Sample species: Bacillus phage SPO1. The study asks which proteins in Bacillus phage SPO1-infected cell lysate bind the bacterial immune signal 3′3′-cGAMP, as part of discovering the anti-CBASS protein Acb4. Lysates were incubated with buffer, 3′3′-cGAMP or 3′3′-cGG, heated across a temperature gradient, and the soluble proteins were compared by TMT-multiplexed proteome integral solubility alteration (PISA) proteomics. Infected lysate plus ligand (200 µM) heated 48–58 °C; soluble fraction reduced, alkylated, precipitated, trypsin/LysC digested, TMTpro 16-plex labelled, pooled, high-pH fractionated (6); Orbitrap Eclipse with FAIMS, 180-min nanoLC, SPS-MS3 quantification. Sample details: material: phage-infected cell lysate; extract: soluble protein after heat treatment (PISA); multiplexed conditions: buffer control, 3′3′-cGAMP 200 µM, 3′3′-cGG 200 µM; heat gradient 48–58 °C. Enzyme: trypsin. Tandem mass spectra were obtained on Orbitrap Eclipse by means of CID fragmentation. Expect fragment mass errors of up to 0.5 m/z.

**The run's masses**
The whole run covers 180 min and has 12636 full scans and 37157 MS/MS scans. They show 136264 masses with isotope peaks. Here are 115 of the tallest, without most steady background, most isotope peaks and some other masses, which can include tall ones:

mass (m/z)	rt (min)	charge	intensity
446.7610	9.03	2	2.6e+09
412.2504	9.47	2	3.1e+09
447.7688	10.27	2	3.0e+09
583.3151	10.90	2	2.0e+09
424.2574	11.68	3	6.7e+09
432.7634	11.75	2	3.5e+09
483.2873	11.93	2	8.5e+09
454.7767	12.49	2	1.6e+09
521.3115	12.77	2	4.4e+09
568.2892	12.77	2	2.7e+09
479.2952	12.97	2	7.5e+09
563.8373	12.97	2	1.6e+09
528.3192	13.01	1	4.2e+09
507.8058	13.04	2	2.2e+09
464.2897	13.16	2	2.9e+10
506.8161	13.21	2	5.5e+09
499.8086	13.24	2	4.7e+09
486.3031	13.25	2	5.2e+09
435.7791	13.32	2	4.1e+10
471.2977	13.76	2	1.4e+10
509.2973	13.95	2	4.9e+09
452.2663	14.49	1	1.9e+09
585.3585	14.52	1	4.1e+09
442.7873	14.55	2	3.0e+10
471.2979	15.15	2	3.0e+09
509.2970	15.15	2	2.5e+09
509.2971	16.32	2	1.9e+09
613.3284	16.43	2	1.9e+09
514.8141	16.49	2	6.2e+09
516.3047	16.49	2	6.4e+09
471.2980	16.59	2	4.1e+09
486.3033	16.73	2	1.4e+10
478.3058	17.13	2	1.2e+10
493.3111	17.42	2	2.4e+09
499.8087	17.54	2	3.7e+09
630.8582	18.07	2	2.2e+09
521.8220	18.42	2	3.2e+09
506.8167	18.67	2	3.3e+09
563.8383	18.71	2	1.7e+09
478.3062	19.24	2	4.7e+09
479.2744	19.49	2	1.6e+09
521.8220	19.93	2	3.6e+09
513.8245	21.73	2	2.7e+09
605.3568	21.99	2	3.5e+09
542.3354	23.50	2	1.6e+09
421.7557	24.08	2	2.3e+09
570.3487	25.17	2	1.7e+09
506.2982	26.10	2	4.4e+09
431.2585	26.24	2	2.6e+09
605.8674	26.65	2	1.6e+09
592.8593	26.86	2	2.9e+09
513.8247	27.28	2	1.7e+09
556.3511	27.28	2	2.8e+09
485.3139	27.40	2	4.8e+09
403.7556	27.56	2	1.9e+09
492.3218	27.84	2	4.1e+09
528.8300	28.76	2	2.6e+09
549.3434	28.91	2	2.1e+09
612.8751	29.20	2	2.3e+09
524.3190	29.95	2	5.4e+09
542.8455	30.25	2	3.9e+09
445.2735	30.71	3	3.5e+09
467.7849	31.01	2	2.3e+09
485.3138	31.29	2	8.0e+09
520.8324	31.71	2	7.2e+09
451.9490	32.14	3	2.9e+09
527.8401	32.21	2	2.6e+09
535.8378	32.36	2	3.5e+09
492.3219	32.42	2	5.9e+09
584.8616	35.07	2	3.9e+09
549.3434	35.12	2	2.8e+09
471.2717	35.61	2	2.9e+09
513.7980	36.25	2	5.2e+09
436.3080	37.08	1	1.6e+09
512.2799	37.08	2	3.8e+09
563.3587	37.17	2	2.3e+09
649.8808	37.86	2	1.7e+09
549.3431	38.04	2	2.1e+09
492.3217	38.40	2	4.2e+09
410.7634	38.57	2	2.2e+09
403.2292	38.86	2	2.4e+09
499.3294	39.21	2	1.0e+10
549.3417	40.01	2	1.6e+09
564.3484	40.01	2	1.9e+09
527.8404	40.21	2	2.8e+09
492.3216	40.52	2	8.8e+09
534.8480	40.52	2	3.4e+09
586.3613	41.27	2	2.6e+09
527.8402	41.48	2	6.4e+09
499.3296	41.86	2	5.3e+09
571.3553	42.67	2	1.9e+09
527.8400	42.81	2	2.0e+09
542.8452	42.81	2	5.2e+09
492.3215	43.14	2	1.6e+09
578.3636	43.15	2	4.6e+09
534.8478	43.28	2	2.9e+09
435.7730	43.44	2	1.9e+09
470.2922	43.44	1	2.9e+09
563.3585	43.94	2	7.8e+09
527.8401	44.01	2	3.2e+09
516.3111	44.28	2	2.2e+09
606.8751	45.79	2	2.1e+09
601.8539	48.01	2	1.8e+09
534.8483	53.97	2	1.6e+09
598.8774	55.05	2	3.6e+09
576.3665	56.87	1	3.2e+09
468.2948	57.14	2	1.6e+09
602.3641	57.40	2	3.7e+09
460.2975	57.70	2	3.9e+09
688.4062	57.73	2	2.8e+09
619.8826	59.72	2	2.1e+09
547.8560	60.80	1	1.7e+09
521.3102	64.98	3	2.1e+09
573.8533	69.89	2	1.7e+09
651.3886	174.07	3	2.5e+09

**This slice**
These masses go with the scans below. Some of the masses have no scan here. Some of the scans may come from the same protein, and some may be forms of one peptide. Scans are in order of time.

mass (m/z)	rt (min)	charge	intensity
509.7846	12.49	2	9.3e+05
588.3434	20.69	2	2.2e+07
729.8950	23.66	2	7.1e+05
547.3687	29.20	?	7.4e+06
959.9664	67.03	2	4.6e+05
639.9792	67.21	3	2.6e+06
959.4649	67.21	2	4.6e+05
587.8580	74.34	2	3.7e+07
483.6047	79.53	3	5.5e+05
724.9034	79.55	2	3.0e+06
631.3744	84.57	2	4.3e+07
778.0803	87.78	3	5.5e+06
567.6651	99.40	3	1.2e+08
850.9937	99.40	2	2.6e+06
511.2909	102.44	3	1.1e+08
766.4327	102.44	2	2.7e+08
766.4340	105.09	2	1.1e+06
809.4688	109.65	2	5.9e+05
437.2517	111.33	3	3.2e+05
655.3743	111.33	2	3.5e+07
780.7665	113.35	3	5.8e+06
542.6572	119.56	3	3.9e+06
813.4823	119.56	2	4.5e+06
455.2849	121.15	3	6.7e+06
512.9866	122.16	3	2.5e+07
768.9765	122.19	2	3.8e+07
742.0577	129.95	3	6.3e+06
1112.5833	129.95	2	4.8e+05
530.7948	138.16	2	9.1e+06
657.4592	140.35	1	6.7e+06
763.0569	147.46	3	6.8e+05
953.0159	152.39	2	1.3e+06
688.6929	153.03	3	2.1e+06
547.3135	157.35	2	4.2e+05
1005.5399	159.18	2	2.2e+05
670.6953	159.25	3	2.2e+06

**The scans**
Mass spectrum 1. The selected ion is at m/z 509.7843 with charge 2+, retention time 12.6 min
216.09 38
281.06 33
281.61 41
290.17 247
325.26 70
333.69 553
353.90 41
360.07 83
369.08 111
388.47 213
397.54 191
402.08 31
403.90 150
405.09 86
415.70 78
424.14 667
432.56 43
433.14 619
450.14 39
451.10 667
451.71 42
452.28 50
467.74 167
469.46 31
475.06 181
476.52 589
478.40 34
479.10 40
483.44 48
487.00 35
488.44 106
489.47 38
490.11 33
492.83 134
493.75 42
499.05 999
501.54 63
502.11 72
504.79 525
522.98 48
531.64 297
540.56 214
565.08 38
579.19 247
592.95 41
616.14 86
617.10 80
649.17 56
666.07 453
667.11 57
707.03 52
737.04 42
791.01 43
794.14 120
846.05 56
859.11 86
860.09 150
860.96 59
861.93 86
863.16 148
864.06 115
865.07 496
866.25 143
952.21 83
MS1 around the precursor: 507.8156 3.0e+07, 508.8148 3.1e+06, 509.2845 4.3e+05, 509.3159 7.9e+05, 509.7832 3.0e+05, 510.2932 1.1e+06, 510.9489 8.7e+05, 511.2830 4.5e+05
Marked peaks: nothing assigned
Top hit: no peptide assigned

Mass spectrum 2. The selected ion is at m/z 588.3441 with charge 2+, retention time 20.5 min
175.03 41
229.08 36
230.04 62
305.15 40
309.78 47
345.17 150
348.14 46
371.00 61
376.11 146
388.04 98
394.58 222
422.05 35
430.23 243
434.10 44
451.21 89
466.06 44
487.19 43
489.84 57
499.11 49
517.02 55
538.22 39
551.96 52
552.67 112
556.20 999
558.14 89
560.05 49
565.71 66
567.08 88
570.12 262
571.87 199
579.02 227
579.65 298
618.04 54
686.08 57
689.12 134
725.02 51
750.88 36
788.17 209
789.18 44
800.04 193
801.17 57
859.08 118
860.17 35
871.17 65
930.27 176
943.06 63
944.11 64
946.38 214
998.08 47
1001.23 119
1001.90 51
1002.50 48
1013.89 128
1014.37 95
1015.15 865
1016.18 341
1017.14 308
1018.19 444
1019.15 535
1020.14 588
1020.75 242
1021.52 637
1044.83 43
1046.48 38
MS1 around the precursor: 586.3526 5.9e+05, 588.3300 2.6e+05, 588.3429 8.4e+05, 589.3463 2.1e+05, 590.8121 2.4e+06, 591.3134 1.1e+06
Marked peaks:
mz,ion
579.02,parent-H2O++
788.17,b5
800.04,y8
930.27,b7
376.11,b1
689.12,b4
1001.23,b8
859.08,b6
388.04,y4
558.14,y6
371.00,y4-NH3
489.84,b2
686.08,y7
801.17,y8 isotope
618.04,b3
348.14,a1
789.18,b5 isotope
487.19,y5
175.03,y1
860.17,b6 isotope
Top hit: [+304.2071]-ANQAVAAAR
Certainty: 90%
Could also be: -

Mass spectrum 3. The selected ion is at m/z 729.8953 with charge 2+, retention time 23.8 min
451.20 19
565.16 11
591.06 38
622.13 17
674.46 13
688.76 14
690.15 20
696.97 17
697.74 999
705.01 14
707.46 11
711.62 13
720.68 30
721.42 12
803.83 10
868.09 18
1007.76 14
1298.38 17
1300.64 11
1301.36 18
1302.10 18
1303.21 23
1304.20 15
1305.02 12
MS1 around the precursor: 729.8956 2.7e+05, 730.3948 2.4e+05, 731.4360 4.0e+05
Marked peaks:
mz,ion
591.06,b3
720.68,parent-H2O++
690.15,b4
Top hit: [+304.2071]-GNDVM[+15.9949]GNK[+304.2071]
Certainty: 80%
Could also be: none of these (20%)

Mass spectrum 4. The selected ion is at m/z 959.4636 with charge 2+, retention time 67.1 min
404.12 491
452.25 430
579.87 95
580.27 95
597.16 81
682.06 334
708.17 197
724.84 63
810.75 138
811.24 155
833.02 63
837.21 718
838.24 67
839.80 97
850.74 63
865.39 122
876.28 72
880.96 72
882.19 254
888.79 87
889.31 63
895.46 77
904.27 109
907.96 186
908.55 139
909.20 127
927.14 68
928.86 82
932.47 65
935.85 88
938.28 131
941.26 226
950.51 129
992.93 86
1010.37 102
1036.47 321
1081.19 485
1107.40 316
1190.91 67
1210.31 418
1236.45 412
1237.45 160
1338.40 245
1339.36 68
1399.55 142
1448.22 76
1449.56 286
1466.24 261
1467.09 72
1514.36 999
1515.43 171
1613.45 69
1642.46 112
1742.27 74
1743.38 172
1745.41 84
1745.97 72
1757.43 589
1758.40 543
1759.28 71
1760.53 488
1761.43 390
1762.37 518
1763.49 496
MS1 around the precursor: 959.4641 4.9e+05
Marked peaks:
mz,ion
1514.36,b10
837.21,b4
404.12,y3
1081.19,y9
452.25,b1
1210.31,y10
1236.45,b8
682.06,y5
1036.47,b6
1107.40,b7
882.19,y7
1338.40,y11
708.17,b3
1515.43,b10 isotope
1237.45,b8 isotope
811.24,y6
1399.55,b9
950.51,parent-H2O++
1642.46,b11
1010.37,y8
580.27,b2
1339.36,y11 isotope
838.24,b4 isotope
724.84,y12-H2O++
Top hit: [+304.2071]-FQQEAQAEYDQTR
Certainty: 99%
Could also be: -

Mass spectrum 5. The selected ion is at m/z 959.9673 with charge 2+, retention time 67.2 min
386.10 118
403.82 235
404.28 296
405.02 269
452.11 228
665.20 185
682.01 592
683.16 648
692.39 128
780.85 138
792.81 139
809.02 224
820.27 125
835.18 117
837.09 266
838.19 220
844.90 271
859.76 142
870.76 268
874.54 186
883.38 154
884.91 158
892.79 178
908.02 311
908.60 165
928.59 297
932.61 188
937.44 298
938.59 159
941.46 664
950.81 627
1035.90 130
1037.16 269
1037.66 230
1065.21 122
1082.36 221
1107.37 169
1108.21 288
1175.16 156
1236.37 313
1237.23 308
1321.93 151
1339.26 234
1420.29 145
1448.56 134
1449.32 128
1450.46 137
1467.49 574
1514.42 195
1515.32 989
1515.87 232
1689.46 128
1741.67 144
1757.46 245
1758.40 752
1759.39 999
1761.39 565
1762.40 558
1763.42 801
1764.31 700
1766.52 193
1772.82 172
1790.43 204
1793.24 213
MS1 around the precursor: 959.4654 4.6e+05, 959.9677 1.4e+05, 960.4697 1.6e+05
Marked peaks:
mz,ion
1515.32,b10
950.81,parent-H2O++
682.01,y5
1467.49,y12
908.02,b5
1108.21,b7
1037.16,b6
837.09,b4
403.82,y3
1339.26,y11
452.11,b1
809.02,a4
1082.36,y9
820.27,b4-NH3
1065.21,y9-NH3
Top hit: [+304.2071]-FQQEAQ[+0.9840]AEYDQTR
Certainty: 20%
Could also be: [+304.2071]-FQQEAQAEYDQTR at M+1 (10%); none of these (70%)
Either deamidation, or the instrument picked a heavier isotope.

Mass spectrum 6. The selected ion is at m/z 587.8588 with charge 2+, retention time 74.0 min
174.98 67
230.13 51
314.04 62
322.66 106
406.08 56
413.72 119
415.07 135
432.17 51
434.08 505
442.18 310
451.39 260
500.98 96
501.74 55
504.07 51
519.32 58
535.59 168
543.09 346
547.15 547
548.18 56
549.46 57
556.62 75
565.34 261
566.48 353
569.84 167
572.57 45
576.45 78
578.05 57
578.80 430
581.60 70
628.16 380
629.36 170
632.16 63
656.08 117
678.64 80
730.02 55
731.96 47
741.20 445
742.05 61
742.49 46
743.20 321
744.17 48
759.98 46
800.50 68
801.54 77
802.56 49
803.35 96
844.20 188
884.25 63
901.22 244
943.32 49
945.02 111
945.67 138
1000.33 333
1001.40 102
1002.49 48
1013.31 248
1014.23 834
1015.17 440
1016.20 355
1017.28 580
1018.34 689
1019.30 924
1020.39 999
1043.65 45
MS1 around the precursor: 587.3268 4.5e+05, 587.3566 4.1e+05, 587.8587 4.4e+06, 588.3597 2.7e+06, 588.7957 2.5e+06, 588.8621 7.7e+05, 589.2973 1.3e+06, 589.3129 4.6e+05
Marked peaks:
mz,ion
547.15,b2
434.08,b1
741.20,y7
578.80,parent-H2O++
628.16,y6
1000.33,b7
743.20,b4
901.22,b6
844.20,b5
415.07,y4-NH3
1001.40,b7 isotope
174.98,y1
314.04,y3-NH3
742.05,y7 isotope
406.08,a1
548.18,b2 isotope
432.17,y4
744.17,b4 isotope
Top hit: [+304.2071]-EIPVTGVR
Certainty: 99%
Could also be: -

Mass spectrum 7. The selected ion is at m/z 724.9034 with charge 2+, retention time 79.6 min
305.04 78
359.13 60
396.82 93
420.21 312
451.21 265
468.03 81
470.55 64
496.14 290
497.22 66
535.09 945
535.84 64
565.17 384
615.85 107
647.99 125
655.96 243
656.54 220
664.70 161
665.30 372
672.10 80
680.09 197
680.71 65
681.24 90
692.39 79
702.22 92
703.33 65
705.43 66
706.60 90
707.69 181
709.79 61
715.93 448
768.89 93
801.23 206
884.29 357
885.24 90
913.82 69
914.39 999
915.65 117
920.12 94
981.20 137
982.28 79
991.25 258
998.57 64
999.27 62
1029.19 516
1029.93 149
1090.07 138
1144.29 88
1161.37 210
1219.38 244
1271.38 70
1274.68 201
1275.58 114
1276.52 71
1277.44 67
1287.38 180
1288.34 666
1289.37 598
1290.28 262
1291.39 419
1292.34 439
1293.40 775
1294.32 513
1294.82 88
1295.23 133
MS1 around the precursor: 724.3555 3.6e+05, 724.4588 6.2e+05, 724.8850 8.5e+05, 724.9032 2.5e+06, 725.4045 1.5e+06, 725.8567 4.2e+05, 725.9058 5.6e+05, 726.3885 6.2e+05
Marked peaks:
mz,ion
914.39,y9
535.09,b2
1029.19,y10
715.93,parent-H2O++
420.21,b1
991.25,b7
1161.37,b9
801.23,y8
1274.68,b10
647.99,b3
1275.58,b10 isotope
920.12,b6
1144.29,b9-NH3
705.43,b4
359.13,y3
Top hit: [+304.2071]-DDLGSQAVALR
Certainty: 99%
Could also be: -

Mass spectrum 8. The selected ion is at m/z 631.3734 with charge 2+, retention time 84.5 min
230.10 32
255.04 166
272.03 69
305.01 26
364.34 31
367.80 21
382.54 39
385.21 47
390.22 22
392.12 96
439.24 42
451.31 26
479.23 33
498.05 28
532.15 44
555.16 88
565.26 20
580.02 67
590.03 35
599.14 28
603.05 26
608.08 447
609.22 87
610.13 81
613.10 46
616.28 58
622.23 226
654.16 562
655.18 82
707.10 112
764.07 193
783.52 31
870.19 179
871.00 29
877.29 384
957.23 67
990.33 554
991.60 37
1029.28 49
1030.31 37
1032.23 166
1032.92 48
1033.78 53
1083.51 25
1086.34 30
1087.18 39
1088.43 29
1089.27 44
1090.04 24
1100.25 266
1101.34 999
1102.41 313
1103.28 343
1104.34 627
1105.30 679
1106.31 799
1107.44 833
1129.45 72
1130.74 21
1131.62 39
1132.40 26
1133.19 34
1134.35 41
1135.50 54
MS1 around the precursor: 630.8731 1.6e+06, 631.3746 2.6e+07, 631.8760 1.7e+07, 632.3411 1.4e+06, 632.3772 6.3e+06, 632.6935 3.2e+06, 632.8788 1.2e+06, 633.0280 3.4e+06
Marked peaks:
mz,ion
654.16,y6
990.33,b7
608.08,b3
877.29,b6
622.23,parent-H2O++
764.07,b5
870.19,y8
255.04,y2-NH3
707.10,b4
392.12,b1
555.16,y5
609.22,b3 isotope
655.18,y6 isotope
272.03,y2
580.02,a3
385.21,y3
590.03,b3-H2O
479.23,b2
871.00,y8 isotope
498.05,y4
Top hit: [+304.2071]-SSEVGLLPR
Certainty: 99%
Could also be: -

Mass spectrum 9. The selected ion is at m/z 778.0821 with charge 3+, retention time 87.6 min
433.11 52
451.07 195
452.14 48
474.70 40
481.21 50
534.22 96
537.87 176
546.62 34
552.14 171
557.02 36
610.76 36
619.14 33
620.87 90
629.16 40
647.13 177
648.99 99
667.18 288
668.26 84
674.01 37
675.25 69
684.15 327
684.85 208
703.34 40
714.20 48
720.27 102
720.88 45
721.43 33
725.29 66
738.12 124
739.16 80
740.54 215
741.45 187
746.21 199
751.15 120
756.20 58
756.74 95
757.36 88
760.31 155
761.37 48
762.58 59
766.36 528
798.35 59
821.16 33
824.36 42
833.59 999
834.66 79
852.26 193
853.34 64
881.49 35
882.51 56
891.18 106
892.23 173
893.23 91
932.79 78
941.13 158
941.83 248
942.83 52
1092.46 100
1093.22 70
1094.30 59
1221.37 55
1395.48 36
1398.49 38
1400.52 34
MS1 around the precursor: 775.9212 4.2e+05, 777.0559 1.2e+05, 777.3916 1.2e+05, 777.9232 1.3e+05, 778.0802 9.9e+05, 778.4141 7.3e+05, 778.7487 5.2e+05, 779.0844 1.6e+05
Marked peaks:
mz,ion
833.59,b13++
684.15,b10++
667.18,y3
941.83,b15++
740.54,b11++
451.07,y1
852.26,y5
537.87,b8-H2O++
892.23,b6
552.14,y2
738.12,y4
891.18,b14++
720.27,b4 or y4-H2O
1092.46,b8
534.22,y2-H2O
756.74,y11++
893.23,b6 isotope
620.87,y8++
668.26,y3 isotope
675.25,b10-H2O++
853.34,y5 isotope
433.11,y1-H2O
452.14,y1 isotope
720.88,y10++
824.36,b13-H2O++
610.76,b9++
546.62,b8++
821.16,b5
Top hit: [+304.2071]-GTEQTASIQM[+15.9949]LNADTK[+304.2071]
Certainty: 99%
Could also be: -

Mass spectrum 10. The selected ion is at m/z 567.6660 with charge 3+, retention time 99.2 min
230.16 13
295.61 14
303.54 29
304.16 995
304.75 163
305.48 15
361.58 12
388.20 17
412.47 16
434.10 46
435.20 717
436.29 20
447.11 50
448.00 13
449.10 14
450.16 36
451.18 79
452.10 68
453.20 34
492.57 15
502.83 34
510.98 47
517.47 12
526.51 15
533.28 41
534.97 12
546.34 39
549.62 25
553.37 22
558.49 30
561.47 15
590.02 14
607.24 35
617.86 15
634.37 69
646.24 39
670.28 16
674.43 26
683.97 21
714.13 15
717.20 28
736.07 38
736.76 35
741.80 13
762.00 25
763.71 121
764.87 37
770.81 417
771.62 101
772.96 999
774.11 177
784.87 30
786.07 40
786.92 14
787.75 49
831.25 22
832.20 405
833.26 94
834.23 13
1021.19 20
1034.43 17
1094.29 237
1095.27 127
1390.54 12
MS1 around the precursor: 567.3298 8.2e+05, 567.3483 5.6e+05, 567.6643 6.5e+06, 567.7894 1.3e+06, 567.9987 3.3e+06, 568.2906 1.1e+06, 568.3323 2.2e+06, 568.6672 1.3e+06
Marked peaks:
mz,ion
304.16,y2++
435.20,y4++
832.20,b5
1094.29,b7
1095.27,b7 isotope
763.71,b8++
833.26,b5 isotope
634.37,y8++
434.10,b1
533.28,b2
646.24,b3
607.24,y2
717.20,b4
Top hit: [+304.2071]-EVIADFDK[+304.2071]R
Certainty: 99%
Could also be: -

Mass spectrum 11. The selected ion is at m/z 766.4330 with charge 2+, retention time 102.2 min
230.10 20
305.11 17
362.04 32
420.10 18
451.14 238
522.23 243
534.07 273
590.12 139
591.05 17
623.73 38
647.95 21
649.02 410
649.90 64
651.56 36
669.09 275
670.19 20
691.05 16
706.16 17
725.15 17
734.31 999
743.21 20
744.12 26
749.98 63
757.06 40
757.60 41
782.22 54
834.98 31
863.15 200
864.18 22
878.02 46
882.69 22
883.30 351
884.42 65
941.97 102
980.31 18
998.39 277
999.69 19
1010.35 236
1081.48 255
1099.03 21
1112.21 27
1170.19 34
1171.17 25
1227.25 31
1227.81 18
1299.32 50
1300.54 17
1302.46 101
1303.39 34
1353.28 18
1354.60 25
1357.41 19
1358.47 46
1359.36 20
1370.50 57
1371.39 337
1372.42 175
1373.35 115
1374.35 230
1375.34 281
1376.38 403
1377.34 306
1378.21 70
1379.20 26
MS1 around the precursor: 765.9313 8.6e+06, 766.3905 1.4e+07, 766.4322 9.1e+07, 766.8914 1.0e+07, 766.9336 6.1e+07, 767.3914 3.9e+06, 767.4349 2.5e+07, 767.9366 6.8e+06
Marked peaks:
mz,ion
649.02,b4
883.30,y5
998.39,y6
669.09,y3
534.07,b3
1081.48,b8
522.23,y2
451.14,y1
1010.35,b7
863.15,b6
884.42,y5 isotope
649.90,b4 isotope
749.98,b5
782.22,y4
362.04,b1
864.18,b6 isotope
670.19,y3 isotope
Top hit: [+304.2071]-GGDDTLFAK[+304.2071]
Certainty: 99%
Could also be: -

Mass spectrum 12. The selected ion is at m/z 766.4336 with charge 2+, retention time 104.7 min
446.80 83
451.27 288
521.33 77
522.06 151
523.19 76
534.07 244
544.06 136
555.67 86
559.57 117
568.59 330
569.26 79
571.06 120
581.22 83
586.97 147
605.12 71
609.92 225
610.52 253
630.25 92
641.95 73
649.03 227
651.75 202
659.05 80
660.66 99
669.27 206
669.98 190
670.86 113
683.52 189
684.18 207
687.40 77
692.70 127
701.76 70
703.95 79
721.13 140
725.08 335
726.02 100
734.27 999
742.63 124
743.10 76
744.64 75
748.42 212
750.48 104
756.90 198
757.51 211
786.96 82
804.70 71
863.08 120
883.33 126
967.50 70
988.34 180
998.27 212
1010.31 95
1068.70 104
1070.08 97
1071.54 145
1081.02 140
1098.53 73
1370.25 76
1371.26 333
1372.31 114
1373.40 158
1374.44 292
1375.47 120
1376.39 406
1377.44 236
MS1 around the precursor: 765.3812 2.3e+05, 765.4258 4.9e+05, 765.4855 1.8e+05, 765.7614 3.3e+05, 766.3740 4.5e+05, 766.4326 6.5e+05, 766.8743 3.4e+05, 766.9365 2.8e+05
The same precursor as scan 11, but 2 min later. Recurring here: scan 11's b4, b6, b7, y1, y2, y3, y5 and y6.
Marked peaks:
mz,ion
451.27,y1
534.07,b3
649.03,b4
998.27,y6
757.51,parent-H2O++
669.27,y3
522.06,y2
883.33,y5
863.08,b6
1010.31,b7
Top hit: [+304.2071]-GGDDTLFAK[+304.2071]
Certainty: 90%
Could also be: -

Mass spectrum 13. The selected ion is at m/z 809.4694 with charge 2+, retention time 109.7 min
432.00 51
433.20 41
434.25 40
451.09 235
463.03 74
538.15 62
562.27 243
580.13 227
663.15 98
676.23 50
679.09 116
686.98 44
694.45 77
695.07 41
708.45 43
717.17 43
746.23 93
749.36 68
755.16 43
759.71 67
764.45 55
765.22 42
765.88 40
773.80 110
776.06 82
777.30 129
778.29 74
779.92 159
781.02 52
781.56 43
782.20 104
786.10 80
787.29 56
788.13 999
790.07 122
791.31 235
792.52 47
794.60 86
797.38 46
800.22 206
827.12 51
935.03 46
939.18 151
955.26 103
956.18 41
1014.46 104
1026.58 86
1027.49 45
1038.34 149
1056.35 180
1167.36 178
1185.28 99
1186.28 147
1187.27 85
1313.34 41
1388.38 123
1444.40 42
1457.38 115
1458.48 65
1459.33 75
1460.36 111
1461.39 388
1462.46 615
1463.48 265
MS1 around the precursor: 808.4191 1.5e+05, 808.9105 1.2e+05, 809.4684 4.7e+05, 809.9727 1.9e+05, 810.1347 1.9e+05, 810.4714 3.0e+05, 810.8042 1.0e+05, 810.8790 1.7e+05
Marked peaks:
mz,ion
562.27,b3
451.09,y1
791.31,y4-NH3
580.13,y2
800.22,parent-H2O++
1056.35,y6
1167.36,b8
939.18,b6
1038.34,b7
679.09,y3
955.26,y5
663.15,b4
463.03,b2
956.18,y5 isotope
Top hit: [+304.2071]-GTVTFEVEK[+304.2071]
Certainty: 98%
Could also be: -

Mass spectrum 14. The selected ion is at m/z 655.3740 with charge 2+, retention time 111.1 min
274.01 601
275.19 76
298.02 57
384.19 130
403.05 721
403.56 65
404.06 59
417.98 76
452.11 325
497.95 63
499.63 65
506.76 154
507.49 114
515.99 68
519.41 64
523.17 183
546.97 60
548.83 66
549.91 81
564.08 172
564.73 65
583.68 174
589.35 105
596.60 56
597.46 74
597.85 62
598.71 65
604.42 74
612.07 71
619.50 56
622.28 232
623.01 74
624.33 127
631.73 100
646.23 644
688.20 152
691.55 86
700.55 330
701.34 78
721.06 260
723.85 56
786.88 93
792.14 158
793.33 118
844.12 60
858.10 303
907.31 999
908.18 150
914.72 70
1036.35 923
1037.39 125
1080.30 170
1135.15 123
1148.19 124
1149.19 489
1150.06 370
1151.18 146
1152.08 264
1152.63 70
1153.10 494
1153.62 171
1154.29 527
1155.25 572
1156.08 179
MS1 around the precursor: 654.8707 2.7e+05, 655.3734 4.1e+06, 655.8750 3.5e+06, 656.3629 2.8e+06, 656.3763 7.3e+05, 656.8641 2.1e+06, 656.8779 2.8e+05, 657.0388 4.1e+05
Marked peaks:
mz,ion
907.31,b6
1036.35,b7
403.05,y3
646.23,parent-H2O++
274.01,y2
452.11,b1
622.28,b3
523.17,b2
688.20,y6
908.18,b6 isotope
1037.39,b7 isotope
Top hit: [+304.2071]-FAVVADEVR
Certainty: 99%
Could also be: -

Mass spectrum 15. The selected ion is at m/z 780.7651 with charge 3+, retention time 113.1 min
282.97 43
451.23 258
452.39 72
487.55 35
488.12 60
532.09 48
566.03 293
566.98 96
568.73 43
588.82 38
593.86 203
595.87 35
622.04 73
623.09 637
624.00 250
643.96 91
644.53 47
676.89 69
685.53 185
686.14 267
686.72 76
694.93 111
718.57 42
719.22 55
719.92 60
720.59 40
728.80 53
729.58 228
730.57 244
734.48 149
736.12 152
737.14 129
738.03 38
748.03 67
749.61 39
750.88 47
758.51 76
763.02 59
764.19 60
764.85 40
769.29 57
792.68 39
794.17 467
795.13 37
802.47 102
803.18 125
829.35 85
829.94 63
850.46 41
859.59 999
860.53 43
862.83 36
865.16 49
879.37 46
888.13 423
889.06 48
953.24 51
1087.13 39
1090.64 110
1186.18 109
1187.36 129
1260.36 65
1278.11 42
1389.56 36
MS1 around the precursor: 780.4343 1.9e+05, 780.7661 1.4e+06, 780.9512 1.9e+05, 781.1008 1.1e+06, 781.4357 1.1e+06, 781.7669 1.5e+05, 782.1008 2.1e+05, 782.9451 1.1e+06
Marked peaks:
mz,ion
859.59,b13++
623.09,y3
794.17,b12-H2O++
888.13,b14++
566.03,y2
451.23,y1
624.00,y3 isotope
729.58,b11-H2O++ or b11-NH3++
593.86,b8++
685.53,b10-H2O++
736.12,y4
694.93,b10++
1186.18,b8
802.47,b12++
566.98,y2 isotope
643.96,b9++
452.39,y1 isotope
719.22,y4-NH3
865.16,y5
532.09,b2
Top hit: [+304.2071]-QVANQELVTTSELGDK[+304.2071]
Certainty: 99%
Could also be: -

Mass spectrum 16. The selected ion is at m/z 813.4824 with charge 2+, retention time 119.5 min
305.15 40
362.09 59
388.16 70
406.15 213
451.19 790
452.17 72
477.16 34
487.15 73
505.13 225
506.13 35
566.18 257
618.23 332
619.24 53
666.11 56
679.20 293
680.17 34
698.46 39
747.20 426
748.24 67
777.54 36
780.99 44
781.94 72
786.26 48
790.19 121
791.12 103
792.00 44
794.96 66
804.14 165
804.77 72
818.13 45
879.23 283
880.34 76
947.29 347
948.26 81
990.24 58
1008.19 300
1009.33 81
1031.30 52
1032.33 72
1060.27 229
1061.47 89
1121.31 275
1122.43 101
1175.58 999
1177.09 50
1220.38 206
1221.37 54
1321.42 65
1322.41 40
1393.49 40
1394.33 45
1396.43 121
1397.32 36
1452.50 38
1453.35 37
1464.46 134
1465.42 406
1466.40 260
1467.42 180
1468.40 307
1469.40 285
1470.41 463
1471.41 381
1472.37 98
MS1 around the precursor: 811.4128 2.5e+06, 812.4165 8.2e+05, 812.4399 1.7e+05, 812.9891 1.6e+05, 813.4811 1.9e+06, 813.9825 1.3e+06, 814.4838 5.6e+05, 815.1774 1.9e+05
Marked peaks:
mz,ion
1175.58,b8
451.19,y1
747.20,b4
947.29,b6
618.23,b3
1008.19,y6
679.20,y3
879.23,y5
1121.31,y7
566.18,y2
1060.27,b7
505.13,b2
406.15,b1
1220.38,y8
804.14,parent-H2O++
790.19,y4-H2O or a5
1122.43,y7 isotope
1009.33,y6 isotope
948.26,b6 isotope
880.34,y5 isotope
487.15,b2-H2O
452.17,y1 isotope
1032.33,a7
748.24,b4 isotope
990.24,y6-H2O
1221.37,y8 isotope
619.24,b3 isotope
818.13,b5
506.13,b2 isotope
680.17,y3 isotope
477.16,a2
Top hit: [+304.2071]-TVIEAELDK[+304.2071]
Certainty: 99%
Could also be: -

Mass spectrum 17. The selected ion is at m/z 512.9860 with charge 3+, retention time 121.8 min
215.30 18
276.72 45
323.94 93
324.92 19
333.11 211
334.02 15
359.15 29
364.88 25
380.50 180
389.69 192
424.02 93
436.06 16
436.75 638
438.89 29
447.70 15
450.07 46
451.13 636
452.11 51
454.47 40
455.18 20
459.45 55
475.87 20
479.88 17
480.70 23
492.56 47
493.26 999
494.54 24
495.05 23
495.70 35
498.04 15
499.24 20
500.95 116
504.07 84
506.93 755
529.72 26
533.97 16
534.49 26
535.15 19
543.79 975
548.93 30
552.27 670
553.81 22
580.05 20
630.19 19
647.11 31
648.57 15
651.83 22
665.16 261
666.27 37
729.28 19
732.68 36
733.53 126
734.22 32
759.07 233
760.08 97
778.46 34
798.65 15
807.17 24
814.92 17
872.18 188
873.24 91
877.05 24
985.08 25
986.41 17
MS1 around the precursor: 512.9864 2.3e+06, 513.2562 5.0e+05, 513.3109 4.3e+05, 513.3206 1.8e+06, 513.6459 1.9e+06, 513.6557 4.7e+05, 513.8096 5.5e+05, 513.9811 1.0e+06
Marked peaks:
mz,ion
493.26,b6++
543.79,b7++
506.93,parent-H2O+++
552.27,y2
436.75,b5++
451.13,y1
665.16,y3
759.07,b4
333.11,y3++
389.69,y4++
872.18,b5
380.50,b4++ or y4-H2O++
760.08,b4 isotope
873.24,b5 isotope
452.11,y1 isotope
666.27,y3 isotope
778.46,y4
647.11,y3-H2O
548.93,b2
494.54,y6++
Top hit: [+304.2071]-DEPIILTK[+304.2071]
Certainty: 99%
Could also be: -

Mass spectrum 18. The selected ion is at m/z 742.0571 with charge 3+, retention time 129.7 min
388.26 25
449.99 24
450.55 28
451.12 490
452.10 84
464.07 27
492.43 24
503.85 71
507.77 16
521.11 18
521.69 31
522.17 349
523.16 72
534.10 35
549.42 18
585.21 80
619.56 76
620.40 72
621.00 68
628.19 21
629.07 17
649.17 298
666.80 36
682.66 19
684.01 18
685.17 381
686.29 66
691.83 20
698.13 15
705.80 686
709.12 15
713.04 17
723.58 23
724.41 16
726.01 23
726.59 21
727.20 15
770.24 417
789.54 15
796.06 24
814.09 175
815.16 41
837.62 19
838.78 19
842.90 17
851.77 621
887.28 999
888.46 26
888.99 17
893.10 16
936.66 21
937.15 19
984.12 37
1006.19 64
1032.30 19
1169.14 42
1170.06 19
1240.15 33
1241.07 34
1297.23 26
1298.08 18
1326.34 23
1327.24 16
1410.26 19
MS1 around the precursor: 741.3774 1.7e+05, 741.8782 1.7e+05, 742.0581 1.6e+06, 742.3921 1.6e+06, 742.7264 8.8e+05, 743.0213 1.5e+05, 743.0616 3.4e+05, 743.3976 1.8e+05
Marked peaks:
mz,ion
887.28,b13++
705.80,b10++
851.77,b12++
451.12,y1
770.24,b11++
685.17,y3
522.17,y2
649.17,b3 or b9++
814.09,y4
452.10,y1 isotope
585.21,b7++
523.16,y2 isotope
686.29,y3 isotope
1006.19,b6
1169.14,b7
815.16,y4 isotope
984.12,y6
1240.15,b8
464.07,y5++
1297.23,b9
723.58,y10++
1170.06,b7 isotope
1298.08,b9 isotope
Top hit: [+304.2071]-ENTEDIYAGIEYAK[+304.2071]
Certainty: 99%
Could also be: -

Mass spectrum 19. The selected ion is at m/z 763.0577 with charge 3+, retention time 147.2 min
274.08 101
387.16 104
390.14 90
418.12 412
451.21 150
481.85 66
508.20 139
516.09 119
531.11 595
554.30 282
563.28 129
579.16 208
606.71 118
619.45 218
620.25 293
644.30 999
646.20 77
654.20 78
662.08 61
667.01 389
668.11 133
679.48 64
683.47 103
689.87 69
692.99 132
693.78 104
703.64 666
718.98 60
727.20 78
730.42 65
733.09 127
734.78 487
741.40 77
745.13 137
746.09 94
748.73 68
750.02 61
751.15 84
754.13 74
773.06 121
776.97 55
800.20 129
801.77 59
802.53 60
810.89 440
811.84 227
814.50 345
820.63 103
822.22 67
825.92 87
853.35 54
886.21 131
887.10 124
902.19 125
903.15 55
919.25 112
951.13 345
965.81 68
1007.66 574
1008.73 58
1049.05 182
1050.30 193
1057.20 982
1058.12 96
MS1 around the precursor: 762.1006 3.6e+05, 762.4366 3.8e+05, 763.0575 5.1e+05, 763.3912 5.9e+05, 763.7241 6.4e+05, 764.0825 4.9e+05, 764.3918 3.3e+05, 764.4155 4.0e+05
Marked peaks:
mz,ion
1057.20,b15++
1007.66,b14++
810.89,y13++
951.13,b13++
620.25,b8++
387.16,y3
274.08,y2
822.22,b11++
Top hit: [+304.2071]-SQM[+15.9949]PPTYLFEQEELVR
Certainty: 90%
Could also be: -

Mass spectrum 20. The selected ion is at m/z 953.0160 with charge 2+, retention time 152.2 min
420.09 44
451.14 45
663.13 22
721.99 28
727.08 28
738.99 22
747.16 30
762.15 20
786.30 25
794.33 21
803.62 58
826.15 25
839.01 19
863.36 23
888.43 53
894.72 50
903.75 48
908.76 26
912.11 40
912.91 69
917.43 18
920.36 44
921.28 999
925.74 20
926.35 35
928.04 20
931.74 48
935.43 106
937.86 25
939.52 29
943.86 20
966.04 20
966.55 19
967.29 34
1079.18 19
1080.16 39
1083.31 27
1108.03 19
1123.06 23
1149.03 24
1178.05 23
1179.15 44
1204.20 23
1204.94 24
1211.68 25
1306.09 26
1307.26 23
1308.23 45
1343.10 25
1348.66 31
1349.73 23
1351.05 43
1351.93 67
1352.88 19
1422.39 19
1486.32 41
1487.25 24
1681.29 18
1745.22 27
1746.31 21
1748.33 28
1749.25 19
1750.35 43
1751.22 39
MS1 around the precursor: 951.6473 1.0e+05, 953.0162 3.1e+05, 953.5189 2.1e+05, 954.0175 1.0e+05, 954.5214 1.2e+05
Marked peaks:
mz,ion
921.28,y5-H2O
451.14,y1
420.09,b1
939.52,y5
826.15,y4
943.86,parent-H2O++
Top hit: [+304.2071]-DFGLNDIVEM[+15.9949]K[+304.2071]
Certainty: 95%
Could also be: -

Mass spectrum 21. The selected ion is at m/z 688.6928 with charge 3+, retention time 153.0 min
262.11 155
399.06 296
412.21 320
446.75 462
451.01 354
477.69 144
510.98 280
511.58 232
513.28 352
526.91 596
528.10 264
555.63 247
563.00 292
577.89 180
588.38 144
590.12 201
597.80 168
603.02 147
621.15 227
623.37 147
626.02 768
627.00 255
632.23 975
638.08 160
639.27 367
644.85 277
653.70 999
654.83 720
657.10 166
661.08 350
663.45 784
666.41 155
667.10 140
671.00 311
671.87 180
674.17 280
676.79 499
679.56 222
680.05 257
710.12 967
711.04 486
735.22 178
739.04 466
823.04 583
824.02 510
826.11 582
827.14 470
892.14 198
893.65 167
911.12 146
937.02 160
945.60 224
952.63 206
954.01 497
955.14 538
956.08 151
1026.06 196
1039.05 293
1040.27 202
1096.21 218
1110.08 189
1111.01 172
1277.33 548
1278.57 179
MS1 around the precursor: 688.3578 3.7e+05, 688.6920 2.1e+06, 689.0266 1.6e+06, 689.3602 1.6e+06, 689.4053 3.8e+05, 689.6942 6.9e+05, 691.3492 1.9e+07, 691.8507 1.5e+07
Marked peaks:
mz,ion
710.12,b3
663.45,b9++
626.02,y5
526.91,y4
823.04,b4
826.11,y7
954.01,y8
711.04,b3 isotope
739.04,y6
513.28,y9++
399.06,y3
1039.05,b6
563.00,b2
528.10,y4 isotope
627.00,y5 isotope
555.63,b7++
621.15,y11++
945.60,b14++
892.14,b5-H2O
1110.08,b7
577.89,y10++
477.69,y8++
Top hit: [+304.2071]-EEFLSEAQSLVQHSR
Certainty: 99%
Could also be: -

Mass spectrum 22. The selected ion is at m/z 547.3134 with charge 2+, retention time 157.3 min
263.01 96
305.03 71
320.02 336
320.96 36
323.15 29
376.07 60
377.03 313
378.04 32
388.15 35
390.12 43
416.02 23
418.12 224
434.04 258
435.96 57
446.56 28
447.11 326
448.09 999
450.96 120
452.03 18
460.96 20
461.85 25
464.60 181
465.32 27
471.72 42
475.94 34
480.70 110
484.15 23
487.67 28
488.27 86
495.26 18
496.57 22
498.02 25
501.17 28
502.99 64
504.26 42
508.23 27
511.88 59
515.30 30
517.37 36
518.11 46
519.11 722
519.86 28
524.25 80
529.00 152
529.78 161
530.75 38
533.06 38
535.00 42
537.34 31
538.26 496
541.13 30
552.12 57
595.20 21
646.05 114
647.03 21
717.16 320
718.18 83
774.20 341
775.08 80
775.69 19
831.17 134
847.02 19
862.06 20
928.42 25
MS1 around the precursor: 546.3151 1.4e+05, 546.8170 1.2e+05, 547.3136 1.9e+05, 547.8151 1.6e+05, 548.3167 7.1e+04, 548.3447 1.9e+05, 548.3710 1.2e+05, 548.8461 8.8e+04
Marked peaks:
mz,ion
448.09,y5
538.26,parent-H2O++
774.20,b5
320.02,y3
717.16,b4
377.03,y4
418.12,b1
718.18,b4 isotope
775.08,b5 isotope
390.12,a1
378.04,y4 isotope
515.30,b2-H2O
928.42,b7
Top hit: [+304.2071]-LDIAGPGF
Certainty: 95%
Could also be: -

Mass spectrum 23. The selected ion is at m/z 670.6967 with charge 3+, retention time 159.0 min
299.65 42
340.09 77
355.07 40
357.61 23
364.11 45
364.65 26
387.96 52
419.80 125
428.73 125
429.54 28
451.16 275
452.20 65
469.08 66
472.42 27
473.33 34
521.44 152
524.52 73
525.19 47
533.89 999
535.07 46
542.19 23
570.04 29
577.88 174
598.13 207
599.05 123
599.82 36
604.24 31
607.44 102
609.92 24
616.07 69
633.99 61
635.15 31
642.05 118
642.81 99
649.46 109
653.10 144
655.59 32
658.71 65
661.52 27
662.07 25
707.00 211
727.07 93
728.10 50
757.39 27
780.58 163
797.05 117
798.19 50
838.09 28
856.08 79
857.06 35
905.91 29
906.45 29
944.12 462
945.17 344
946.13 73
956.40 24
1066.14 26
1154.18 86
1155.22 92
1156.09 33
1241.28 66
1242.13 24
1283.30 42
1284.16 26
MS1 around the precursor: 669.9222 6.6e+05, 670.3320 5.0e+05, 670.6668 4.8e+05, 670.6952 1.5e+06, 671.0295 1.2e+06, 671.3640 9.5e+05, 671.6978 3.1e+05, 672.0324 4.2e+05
Marked peaks:
mz,ion
533.89,y6++
944.12,b5
945.17,b5 isotope
451.16,y1
707.00,b9++
598.13,y2
577.88,b7++
780.58,b10++
521.44,b6++
428.73,y4++
642.05,b8++
797.05,b4
607.44,y7++
727.07,y3
1154.18,b7
856.08,y4
616.07,b3-H2O
452.20,y1 isotope
633.99,b3
798.19,b4 isotope
728.10,y3 isotope
1283.30,b8
857.06,y4 isotope
635.15,b3 isotope
838.09,y4-H2O
472.42,b5++
1284.16,b8 isotope
1066.14,y6
Top hit: [+304.2071]-LSEYFPIEEM[+15.9949]K[+304.2071]
Certainty: 99%
Could also be: -

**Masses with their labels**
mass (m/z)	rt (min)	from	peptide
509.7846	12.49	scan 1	no label
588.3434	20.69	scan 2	[+304.2071]-ANQAVAAAR
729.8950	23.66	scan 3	[+304.2071]-GNDVM[+15.9949]GNK[+304.2071] (uncertain)
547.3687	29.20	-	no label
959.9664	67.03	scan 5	[+304.2071]-FQQEAQ[+0.9840]AEYDQTR (only a guess)
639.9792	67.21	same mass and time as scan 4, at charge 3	[+304.2071]-FQQEAQAEYDQTR
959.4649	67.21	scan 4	[+304.2071]-FQQEAQAEYDQTR
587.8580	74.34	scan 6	[+304.2071]-EIPVTGVR
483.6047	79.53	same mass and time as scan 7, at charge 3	[+304.2071]-DDLGSQAVALR
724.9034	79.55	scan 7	[+304.2071]-DDLGSQAVALR
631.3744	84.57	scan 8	[+304.2071]-SSEVGLLPR
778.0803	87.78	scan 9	[+304.2071]-GTEQTASIQM[+15.9949]LNADTK[+304.2071]
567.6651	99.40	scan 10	[+304.2071]-EVIADFDK[+304.2071]R
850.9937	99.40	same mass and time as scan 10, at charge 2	[+304.2071]-EVIADFDK[+304.2071]R
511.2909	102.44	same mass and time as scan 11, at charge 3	[+304.2071]-GGDDTLFAK[+304.2071]
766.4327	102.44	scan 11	[+304.2071]-GGDDTLFAK[+304.2071]
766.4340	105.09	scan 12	[+304.2071]-GGDDTLFAK[+304.2071]
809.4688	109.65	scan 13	[+304.2071]-GTVTFEVEK[+304.2071]
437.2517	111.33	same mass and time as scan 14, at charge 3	[+304.2071]-FAVVADEVR
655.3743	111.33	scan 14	[+304.2071]-FAVVADEVR
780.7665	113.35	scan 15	[+304.2071]-QVANQELVTTSELGDK[+304.2071]
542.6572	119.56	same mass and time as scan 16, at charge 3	[+304.2071]-TVIEAELDK[+304.2071]
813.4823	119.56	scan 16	[+304.2071]-TVIEAELDK[+304.2071]
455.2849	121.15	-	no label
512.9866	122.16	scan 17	[+304.2071]-DEPIILTK[+304.2071]
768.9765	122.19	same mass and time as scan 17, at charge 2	[+304.2071]-DEPIILTK[+304.2071]
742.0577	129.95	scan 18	[+304.2071]-ENTEDIYAGIEYAK[+304.2071]
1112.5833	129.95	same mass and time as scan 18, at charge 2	[+304.2071]-ENTEDIYAGIEYAK[+304.2071]
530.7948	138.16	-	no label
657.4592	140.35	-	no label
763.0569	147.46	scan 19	[+304.2071]-SQM[+15.9949]PPTYLFEQEELVR
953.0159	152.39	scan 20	[+304.2071]-DFGLNDIVEM[+15.9949]K[+304.2071]
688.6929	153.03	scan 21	[+304.2071]-EEFLSEAQSLVQHSR
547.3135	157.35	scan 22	[+304.2071]-LDIAGPGF
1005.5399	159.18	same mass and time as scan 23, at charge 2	[+304.2071]-LSEYFPIEEM[+15.9949]K[+304.2071]
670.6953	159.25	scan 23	[+304.2071]-LSEYFPIEEM[+15.9949]K[+304.2071]